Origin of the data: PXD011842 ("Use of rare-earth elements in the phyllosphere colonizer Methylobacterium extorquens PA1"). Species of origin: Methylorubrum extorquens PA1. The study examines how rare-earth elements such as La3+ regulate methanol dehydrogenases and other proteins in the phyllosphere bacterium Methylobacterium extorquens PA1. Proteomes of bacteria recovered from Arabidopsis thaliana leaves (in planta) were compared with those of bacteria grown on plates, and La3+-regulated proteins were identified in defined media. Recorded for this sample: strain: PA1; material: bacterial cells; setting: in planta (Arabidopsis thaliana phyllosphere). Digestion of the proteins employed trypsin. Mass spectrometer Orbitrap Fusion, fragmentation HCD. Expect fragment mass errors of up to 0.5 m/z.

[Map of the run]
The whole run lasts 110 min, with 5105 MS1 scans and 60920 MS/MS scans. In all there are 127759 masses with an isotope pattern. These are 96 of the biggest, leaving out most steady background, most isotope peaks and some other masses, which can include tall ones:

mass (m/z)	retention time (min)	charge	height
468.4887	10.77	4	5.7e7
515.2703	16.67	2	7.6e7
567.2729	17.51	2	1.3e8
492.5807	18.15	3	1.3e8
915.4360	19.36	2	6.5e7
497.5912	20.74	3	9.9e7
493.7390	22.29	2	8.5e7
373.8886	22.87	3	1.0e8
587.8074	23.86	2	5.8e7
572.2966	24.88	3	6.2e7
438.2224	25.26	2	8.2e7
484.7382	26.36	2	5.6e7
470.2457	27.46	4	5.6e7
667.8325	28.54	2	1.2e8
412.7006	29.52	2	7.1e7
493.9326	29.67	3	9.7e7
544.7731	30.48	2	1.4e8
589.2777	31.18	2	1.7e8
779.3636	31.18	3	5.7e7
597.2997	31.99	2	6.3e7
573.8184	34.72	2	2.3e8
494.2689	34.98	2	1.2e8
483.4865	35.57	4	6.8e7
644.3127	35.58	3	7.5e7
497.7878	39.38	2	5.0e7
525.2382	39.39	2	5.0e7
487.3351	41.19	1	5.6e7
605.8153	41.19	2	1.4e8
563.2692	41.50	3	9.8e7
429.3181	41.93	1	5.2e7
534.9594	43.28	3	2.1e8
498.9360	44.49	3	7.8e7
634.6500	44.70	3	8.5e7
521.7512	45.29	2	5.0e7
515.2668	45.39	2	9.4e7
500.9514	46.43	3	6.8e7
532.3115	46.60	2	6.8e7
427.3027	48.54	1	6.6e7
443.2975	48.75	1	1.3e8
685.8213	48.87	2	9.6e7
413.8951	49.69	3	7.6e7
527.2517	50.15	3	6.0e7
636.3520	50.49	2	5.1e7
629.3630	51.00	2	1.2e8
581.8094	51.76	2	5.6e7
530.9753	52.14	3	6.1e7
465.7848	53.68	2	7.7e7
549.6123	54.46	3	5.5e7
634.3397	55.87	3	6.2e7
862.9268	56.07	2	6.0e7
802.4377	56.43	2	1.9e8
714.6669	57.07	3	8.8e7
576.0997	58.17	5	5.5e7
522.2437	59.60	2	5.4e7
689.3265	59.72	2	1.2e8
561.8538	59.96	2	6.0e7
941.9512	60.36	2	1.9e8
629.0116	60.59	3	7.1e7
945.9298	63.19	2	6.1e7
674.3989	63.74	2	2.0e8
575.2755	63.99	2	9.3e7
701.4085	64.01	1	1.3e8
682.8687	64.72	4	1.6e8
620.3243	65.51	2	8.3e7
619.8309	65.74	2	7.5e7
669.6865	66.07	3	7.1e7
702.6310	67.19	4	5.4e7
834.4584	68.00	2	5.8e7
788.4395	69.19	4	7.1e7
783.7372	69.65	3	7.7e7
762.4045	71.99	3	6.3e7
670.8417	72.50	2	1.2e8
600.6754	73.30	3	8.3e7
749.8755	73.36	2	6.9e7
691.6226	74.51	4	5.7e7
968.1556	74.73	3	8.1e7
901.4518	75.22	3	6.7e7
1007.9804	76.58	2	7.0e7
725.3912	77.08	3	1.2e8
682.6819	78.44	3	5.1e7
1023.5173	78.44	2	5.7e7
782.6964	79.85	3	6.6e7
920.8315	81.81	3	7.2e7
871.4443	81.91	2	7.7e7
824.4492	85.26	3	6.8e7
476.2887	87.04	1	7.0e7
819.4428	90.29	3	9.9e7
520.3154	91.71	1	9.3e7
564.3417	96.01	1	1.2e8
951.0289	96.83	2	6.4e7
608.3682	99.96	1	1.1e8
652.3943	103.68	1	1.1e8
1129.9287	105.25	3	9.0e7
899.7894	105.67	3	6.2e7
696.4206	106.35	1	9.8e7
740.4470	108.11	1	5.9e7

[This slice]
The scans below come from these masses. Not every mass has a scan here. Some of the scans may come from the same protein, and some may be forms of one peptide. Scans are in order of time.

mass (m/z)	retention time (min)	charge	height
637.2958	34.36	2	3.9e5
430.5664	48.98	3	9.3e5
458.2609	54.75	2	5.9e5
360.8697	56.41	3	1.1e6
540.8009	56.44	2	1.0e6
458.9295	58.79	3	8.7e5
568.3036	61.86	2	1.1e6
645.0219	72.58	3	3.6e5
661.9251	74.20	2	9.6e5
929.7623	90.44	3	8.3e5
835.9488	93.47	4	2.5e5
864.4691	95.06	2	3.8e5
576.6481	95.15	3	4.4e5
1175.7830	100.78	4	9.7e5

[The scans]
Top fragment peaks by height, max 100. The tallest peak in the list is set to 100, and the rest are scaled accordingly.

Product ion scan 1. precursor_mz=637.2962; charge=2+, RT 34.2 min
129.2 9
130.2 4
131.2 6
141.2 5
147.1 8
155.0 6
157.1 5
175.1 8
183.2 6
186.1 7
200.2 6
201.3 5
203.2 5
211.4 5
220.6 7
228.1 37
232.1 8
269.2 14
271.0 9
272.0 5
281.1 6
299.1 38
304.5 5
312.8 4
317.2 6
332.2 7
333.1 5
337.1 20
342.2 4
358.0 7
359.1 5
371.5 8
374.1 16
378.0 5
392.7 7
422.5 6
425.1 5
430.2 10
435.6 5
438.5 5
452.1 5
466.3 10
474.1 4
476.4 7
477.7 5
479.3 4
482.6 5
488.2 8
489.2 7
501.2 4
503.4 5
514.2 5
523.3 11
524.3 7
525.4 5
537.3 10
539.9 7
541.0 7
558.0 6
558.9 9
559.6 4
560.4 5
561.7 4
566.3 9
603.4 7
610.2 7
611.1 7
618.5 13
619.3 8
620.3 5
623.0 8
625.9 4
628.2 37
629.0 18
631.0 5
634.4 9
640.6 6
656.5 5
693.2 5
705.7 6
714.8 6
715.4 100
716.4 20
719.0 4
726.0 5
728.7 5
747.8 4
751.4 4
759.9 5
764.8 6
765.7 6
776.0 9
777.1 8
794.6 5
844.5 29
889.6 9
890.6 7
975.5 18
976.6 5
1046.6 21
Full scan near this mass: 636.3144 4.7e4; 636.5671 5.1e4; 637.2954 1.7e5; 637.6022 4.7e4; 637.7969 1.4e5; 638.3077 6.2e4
Identified fragments: y1-H2O at 157.1 | y1 at 175.1 | a2 at 200.2 | b2 at 228.1 | y2 at 232.1 | b3-H2O at 281.1 | b3 at 299.1 | y4 at 374.1 | b4 at 430.2 | y9++ at 488.2 | y6 at 618.5 | p-H2O++ at 628.2 | y7 at 715.4 | y7 13C at 716.4 | y8 at 844.5 | y9 at 975.5 | y9 13C at 976.6 | y10 at 1046.6
Sequence: LNAMEPEDAAGR (0.99)

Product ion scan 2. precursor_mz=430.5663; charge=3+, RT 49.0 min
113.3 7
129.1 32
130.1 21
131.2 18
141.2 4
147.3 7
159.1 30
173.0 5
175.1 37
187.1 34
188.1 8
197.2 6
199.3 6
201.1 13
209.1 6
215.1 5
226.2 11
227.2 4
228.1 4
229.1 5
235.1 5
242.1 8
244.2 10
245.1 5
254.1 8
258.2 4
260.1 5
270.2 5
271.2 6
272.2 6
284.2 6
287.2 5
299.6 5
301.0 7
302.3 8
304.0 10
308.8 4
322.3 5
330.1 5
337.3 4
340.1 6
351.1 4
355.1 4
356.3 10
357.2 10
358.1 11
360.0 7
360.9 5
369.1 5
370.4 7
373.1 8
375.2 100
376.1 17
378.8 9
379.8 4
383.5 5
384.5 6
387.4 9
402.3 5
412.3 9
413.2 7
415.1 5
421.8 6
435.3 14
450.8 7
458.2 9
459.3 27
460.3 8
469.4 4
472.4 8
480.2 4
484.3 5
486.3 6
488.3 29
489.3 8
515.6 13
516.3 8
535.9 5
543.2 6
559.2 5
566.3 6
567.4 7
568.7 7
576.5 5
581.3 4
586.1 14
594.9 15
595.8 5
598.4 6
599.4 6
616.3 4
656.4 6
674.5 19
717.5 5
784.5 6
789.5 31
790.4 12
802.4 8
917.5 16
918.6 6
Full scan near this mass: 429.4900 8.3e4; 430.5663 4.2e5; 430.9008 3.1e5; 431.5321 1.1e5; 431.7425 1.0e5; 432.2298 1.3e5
Identified fragments: y1 at 175.1 | b4++ at 187.1 | b3 at 260.1 | y2-NH3 at 287.2 | y2 at 304.0 | b4-H2O at 355.1 | y3-H2O at 357.2 | b4 at 373.1 | y3 at 375.2 | y3 13C at 376.1 | b8++ at 458.2 | y7++ at 459.3 | y4 at 488.3 | y4 13C at 489.3 | y9++ at 566.3 | y10++ at 594.9 | b6 at 616.3 | y6 at 789.5 | y6 13C at 790.4 | b7 at 802.4 | y7 at 917.5 | y7 13C at 918.6
Sequence: TGTLKDWIAER (0.99)

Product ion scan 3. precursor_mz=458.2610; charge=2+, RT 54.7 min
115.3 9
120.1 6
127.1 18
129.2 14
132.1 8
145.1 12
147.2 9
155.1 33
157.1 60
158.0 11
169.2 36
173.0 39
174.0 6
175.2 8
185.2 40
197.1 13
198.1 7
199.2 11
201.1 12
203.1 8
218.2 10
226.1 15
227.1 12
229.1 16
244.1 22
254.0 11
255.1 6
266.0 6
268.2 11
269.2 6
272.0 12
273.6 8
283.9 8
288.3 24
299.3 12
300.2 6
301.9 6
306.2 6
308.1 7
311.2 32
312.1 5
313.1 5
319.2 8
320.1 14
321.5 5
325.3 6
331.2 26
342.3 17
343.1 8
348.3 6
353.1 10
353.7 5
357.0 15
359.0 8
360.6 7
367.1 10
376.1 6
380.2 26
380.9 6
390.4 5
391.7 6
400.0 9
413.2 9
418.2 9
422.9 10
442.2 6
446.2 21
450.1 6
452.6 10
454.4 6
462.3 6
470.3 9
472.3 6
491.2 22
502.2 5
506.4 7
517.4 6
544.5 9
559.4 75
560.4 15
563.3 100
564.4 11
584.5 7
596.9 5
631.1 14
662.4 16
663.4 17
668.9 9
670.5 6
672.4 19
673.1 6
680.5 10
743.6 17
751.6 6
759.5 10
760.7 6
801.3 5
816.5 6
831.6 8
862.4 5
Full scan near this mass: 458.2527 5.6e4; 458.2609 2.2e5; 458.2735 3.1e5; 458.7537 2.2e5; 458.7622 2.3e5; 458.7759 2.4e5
Identified fragments: a2 at 145.1 | y1 at 147.2 | b2-H2O at 155.1 | b2 at 173.0 | y2 at 218.2 | b3-H2O at 226.1 | b3 at 244.1 | y3 at 331.2 | a5 at 442.2 | y4 at 446.2 | b5 at 470.3 | y5 at 559.4 | y5 13C at 560.4 | y6 at 672.4
Sequence: GDAILDLAK (0.99)

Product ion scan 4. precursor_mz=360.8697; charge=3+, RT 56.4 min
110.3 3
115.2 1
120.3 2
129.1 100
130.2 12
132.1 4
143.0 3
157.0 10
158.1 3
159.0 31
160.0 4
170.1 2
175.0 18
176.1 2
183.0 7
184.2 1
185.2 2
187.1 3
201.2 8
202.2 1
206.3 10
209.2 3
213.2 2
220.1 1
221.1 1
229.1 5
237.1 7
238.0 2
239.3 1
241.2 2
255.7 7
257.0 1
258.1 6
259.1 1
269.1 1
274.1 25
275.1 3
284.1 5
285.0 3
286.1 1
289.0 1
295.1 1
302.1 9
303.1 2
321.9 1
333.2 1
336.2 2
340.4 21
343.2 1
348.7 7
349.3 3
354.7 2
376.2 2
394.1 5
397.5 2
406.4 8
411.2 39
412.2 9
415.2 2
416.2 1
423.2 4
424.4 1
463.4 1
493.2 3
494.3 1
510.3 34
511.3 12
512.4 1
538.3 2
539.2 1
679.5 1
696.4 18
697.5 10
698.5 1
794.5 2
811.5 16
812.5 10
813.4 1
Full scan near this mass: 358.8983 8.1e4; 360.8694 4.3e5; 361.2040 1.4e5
Identified fragments: a2 at 129.1 | b2 at 157.0 | imm(W) at 159.0 | y1 at 175.0 | y3++ at 206.3 | y4++ at 255.7 | y2 at 274.1 | y5++ at 348.7 | y3-NH3 at 394.1 | y6++ at 406.4 | y3 at 411.2 | y3 13C at 412.2 | y4-NH3 at 493.2 | y4-NH3 13C at 494.3 | y4 at 510.3 | y4 13C at 511.3 | y5 at 696.4 | y5 13C at 697.5 | y6 at 811.5 | y6 13C at 812.5
Sequence: GVIDWVHVR (0.99)

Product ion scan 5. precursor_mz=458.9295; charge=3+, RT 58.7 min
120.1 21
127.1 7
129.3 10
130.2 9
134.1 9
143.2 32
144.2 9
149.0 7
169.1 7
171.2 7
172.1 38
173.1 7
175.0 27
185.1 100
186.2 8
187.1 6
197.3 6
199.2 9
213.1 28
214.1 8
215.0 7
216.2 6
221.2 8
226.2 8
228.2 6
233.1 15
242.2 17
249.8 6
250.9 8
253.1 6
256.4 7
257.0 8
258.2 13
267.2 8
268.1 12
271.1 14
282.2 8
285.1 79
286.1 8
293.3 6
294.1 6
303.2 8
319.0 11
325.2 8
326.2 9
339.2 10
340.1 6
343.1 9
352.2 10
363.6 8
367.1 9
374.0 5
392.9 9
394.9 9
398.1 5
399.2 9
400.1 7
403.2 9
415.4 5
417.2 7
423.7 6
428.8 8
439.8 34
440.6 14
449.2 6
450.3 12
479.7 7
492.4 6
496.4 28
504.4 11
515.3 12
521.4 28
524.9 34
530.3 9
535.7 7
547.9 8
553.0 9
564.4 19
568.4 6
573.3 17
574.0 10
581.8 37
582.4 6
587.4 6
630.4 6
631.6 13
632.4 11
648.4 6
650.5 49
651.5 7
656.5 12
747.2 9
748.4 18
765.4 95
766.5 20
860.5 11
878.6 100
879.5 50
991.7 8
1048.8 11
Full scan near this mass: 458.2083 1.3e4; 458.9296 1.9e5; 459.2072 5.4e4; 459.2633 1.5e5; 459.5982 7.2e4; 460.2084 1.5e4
Identified fragments: imm(F) at 120.1 | y1 at 175.0 | a2 at 185.1 | b2 at 213.1 | y2-H2O at 285.1 | y2 at 303.2 | b7++ at 363.6 | y7++ at 439.8 | y3 at 450.3 | y8++ at 496.4 | y4-NH3 at 504.4 | y4 at 521.4 | y9++ at 524.9 | y10++ at 581.8 | y11++ at 631.6 | y5 at 650.5 | y5 13C at 651.5 | y6 at 765.4 | y6 13C at 766.5 | y7 at 878.6 | y7 13C at 879.5 | y8 at 991.7 | y9 at 1048.8
Sequence: IVNGLLDEAFKR (0.99)

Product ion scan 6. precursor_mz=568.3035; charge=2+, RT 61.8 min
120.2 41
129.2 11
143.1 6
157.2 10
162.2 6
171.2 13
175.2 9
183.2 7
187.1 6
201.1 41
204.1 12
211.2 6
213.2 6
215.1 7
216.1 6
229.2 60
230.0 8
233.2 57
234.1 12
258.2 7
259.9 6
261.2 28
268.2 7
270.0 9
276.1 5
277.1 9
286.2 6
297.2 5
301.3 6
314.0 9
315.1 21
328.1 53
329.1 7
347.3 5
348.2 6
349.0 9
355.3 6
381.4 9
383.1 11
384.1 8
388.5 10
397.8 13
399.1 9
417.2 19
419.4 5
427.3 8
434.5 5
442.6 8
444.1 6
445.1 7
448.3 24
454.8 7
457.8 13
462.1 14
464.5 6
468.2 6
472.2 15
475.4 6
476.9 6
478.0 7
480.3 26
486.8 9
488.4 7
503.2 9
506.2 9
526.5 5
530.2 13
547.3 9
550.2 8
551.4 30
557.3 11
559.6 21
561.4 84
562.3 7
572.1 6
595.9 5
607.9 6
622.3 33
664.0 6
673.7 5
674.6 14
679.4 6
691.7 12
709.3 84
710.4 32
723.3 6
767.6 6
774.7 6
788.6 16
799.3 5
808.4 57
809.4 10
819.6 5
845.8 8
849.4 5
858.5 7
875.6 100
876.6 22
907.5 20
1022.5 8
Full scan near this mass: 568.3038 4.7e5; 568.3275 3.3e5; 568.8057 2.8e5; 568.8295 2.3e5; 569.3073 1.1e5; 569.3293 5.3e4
Identified fragments: imm(F) at 120.2 | y1-H2O at 129.2 | y2-NH3 at 187.1 | a2 at 201.1 | y2 at 204.1 | b2-H2O at 211.2 | b2 at 229.2 | y5++ at 276.1 | b3 at 328.1 | b4 at 427.3 | y4 at 480.3 | y5 at 551.4 | a6 at 557.3 | p-H2O++ at 559.6 | y6 at 622.3 | y7 at 709.3 | y7 13C at 710.4 | y8 at 808.4 | y8 13C at 809.4 | y9 at 907.5 | y10 at 1022.5
Sequence: LDVVSAAFEGK (0.99)

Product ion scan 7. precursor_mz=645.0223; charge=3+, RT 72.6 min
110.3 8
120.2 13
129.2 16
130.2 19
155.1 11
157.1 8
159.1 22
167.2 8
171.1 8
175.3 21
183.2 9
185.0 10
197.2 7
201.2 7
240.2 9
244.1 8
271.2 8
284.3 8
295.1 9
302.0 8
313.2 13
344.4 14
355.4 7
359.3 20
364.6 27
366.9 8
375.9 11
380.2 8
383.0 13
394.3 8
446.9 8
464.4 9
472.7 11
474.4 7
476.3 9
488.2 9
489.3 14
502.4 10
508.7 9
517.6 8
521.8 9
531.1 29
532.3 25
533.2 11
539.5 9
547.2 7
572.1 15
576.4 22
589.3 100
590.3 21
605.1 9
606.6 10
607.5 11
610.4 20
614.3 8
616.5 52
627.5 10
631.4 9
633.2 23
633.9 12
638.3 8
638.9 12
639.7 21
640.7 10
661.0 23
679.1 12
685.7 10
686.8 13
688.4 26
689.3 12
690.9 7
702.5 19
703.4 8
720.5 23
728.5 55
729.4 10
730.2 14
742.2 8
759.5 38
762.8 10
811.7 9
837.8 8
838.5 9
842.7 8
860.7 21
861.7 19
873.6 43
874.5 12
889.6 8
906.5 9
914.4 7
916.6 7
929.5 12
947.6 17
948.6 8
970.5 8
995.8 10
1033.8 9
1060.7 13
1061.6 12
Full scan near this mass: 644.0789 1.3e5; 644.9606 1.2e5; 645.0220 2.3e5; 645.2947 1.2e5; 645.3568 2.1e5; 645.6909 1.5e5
Identified fragments: y1 at 175.3 | y2-NH3 at 271.2 | y3 at 359.3 | b9++ at 474.4 | b4 at 476.3 | b10++ at 531.1 | y5 at 589.3 | y5 13C at 590.3 | y12-H2O++ at 614.3 | b12++ at 616.5 | b6 at 688.4 | b6 13C at 689.3 | y6 at 702.5 | y6 13C at 703.4 | b7-NH3 at 728.5 | y7 at 759.5 | b8-H2O at 842.7 | y8 at 873.6 | y8 13C at 874.5 | b9-H2O at 929.5 | b9 at 947.6 | b9 13C at 948.6 | b10 at 1060.7
Sequence: RVYGLVGDSLNGITEAIR (0.99)

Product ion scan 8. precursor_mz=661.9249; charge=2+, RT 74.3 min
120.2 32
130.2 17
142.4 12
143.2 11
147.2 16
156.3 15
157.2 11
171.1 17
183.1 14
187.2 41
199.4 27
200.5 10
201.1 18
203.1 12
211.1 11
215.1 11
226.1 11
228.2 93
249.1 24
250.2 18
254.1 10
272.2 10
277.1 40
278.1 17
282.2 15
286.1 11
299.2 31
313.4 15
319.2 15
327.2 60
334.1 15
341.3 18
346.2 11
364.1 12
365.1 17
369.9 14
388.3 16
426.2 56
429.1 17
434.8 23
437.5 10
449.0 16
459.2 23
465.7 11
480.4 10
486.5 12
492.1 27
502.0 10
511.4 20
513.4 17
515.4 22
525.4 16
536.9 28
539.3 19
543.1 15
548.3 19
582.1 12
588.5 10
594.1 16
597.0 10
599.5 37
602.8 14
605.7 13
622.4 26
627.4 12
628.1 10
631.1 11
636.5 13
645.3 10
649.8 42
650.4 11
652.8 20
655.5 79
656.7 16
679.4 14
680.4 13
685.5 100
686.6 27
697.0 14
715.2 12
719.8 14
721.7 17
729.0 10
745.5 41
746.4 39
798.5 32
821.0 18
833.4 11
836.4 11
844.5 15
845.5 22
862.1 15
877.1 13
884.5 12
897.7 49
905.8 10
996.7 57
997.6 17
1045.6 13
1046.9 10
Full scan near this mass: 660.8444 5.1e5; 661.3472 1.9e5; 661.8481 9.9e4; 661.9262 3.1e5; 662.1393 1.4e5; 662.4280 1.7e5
Identified fragments: y1 at 147.2 | b3 at 228.2 | a4 at 299.2 | b4 at 327.2 | b5 at 426.2 | b6 at 525.4 | y6 at 588.5 | p-H2O++ at 652.8 | y7 at 685.5 | y7 13C at 686.6 | y8 at 798.5 | y9 at 897.7 | y10 at 996.7 | y10 13C at 997.6 | b12-H2O at 1045.6
Sequence: GVAVVVIPGTVALK (0.98)

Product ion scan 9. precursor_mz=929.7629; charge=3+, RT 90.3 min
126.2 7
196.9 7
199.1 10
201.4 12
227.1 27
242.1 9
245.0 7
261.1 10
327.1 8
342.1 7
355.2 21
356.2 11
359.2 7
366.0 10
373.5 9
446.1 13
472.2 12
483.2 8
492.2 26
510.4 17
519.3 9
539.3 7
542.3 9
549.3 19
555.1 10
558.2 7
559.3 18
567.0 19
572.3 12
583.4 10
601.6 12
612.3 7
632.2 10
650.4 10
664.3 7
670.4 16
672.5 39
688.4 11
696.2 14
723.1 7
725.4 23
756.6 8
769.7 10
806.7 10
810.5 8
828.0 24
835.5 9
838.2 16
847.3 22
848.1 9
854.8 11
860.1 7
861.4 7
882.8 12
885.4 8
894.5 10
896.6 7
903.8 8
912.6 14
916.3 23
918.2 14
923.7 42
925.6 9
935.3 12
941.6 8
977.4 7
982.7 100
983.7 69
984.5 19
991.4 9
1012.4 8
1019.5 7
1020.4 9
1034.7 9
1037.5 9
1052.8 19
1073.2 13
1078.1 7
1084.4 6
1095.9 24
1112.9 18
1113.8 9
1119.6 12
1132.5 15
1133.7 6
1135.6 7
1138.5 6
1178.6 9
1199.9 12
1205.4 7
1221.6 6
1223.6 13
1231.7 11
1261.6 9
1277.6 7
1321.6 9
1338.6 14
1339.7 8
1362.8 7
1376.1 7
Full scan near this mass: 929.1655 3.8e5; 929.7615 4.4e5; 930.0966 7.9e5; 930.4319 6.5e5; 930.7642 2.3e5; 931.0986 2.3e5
Identified fragments: y3 at 359.2 | b8++ at 519.3 | y5 at 559.3 | y6 at 672.5 | y13++ at 725.4 | b15-H2O++ at 894.5 | p-H2O+++ at 923.7 | y9 at 982.7 | y9 13C at 983.7 | y18++ at 991.4 | b8 at 1037.5 | y20-H2O++ at 1135.6 | b10-H2O at 1205.4 | b10 at 1223.6 | b11 at 1338.6 | b11 13C at 1339.7
Sequence: DC(cam)SHFC(cam)ETVSDPEQLPNVLEAAIR (0.90)

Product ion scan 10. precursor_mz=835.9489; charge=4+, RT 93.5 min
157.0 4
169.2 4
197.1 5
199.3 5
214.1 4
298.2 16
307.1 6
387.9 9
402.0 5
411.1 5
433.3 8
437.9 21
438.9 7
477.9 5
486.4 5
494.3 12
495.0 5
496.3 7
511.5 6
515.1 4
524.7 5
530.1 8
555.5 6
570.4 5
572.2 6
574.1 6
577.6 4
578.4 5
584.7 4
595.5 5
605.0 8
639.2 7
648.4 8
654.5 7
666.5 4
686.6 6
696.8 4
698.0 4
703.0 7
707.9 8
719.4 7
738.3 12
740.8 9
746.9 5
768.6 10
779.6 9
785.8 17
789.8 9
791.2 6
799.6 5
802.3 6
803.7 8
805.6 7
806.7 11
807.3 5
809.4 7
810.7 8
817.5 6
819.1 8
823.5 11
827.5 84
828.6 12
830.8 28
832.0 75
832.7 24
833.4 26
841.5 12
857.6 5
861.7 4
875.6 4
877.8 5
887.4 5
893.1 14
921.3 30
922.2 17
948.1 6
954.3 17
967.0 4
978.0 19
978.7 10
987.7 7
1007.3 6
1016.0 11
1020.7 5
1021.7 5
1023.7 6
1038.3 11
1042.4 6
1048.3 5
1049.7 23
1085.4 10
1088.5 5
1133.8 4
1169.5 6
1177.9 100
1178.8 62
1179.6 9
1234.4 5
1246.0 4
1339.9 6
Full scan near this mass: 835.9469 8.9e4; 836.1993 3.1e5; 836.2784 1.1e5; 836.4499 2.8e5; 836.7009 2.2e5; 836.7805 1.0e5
Identified fragments: b2 at 199.3 | b3 at 298.2 | b4 at 411.1 | b9++ at 437.9 | b10++ at 494.3 | b6 at 595.5 | b7-H2O at 648.4 | b7 at 666.5 | b8-H2O at 719.4 | b16++ at 779.6 | y20+++ at 785.8 | b18++ at 893.1 | y15++ at 921.3 | y16++ or y26+++ at 978.0 | b10 at 987.7 | y18++ at 1085.4 | y20++ at 1177.9 | y21++ at 1234.4
Sequence: TPVLAIAAHIPSSEIGLNYFQATRPEELFR (0.99)

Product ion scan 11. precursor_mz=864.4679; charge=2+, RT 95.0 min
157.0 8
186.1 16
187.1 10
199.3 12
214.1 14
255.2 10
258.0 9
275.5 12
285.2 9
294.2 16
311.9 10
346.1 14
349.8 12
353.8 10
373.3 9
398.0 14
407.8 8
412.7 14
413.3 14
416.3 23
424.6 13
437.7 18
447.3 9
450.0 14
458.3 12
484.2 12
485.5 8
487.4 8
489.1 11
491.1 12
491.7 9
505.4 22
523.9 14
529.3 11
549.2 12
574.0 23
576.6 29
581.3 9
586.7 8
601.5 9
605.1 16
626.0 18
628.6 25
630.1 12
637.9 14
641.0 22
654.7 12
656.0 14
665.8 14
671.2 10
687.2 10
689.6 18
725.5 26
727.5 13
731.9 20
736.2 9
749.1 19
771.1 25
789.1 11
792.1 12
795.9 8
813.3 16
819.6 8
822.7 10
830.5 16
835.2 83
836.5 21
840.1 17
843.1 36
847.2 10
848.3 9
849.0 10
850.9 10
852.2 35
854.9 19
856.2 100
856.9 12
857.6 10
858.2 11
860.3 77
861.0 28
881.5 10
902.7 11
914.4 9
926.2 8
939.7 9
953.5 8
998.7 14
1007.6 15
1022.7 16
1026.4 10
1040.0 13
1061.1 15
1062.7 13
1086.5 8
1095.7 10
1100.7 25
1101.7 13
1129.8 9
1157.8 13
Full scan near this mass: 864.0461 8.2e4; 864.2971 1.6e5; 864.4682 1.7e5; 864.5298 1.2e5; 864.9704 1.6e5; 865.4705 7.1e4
Identified fragments: a2 at 186.1 | b2 at 214.1 | b4 at 416.3 | b5 at 529.3 | b6 at 628.6 | b7 at 727.5 | y10 at 1100.7 | y10 13C at 1101.7
Sequence: NVSDLVVETLQQAGVR (0.85)

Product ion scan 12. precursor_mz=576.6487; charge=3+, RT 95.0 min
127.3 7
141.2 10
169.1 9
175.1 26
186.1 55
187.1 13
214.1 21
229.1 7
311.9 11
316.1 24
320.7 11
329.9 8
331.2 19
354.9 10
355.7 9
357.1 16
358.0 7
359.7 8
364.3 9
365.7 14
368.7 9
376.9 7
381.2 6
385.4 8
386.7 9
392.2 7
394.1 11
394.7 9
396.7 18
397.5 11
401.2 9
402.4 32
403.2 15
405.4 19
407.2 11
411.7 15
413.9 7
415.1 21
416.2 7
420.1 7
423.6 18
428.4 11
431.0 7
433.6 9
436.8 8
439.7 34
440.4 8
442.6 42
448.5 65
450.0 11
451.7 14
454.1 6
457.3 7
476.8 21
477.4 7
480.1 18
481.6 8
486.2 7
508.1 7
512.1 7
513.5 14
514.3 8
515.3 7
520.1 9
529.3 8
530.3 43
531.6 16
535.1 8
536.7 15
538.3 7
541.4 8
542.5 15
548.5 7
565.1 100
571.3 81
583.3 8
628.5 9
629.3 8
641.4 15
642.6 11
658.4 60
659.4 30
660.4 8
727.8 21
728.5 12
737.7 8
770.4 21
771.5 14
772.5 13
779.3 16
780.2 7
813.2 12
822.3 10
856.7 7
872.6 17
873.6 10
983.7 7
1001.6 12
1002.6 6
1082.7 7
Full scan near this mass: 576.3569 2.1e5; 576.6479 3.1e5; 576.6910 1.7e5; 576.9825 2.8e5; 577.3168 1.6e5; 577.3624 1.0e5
Same neutral mass as scan 11, at another charge and at about the same time. Shared peaks include scan 11's b2, b5 and b6.
Identified fragments: y1 at 175.1 | a2 at 186.1 | b2 at 214.1 | y6++ at 329.9 | y3 at 331.2 | y4 at 402.4 | y8++ at 436.8 | b5 at 529.3 | y5 at 530.3 | b6 at 628.5 | y6-NH3 at 641.4 | y6 at 658.4 | y6 13C at 659.4 | y8 at 872.6 | y8 13C at 873.6 | y9 at 1001.6 | y9 13C at 1002.6 | y10-H2O at 1082.7
Sequence: NVSDLVVETLQQAGVR (0.99)

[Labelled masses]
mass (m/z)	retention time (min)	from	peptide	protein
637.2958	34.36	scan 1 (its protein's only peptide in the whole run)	LNAMEPEDAAGR	maa (rests on one peptide)
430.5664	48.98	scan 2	TGTLKDWIAER	BolA-like protein (A0A2N9AP73)
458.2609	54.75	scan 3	GDAILDLAK	poxB
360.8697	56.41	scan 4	GVIDWVHVR	poxB
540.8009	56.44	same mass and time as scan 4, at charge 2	GVIDWVHVR	poxB
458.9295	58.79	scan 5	IVNGLLDEAFKR	BolA-like protein (A0A2N9AP73)
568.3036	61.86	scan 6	LDVVSAAFEGK	BolA-like protein (A0A2N9AP73)
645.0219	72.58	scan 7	RVYGLVGDSLNGITEAIR	poxB
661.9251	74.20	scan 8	GVAVVVIPGTVALK	poxB
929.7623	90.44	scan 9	DC(cam)SHFC(cam)ETVSDPEQLPNVLEAAIR	poxB
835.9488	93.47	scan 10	TPVLAIAAHIPSSEIGLNYFQATRPEELFR	poxB
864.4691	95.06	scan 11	NVSDLVVETLQQAGVR	poxB
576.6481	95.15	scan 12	NVSDLVVETLQQAGVR	poxB
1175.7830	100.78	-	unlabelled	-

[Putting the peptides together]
- Scans 2, 5 and 6: 3 peptides of BolA-like protein (TK0001_2501, A0A2N9AP73, Methylorubrum extorquens). These scans cover residues 3-13, 48-58 and 66-77 of its 93 residues.
- Scans 3, 4, 7, 8, 9, 10, 11 and 12: 7 peptides of Pyruvate dehydrogenase [ubiquinone] (poxB, A0AAX3WMM7, Methylorubrum extorquens). These scans cover residues 5-38, 41-49, 94-147, 154-167 and 564-572 of its 577 residues.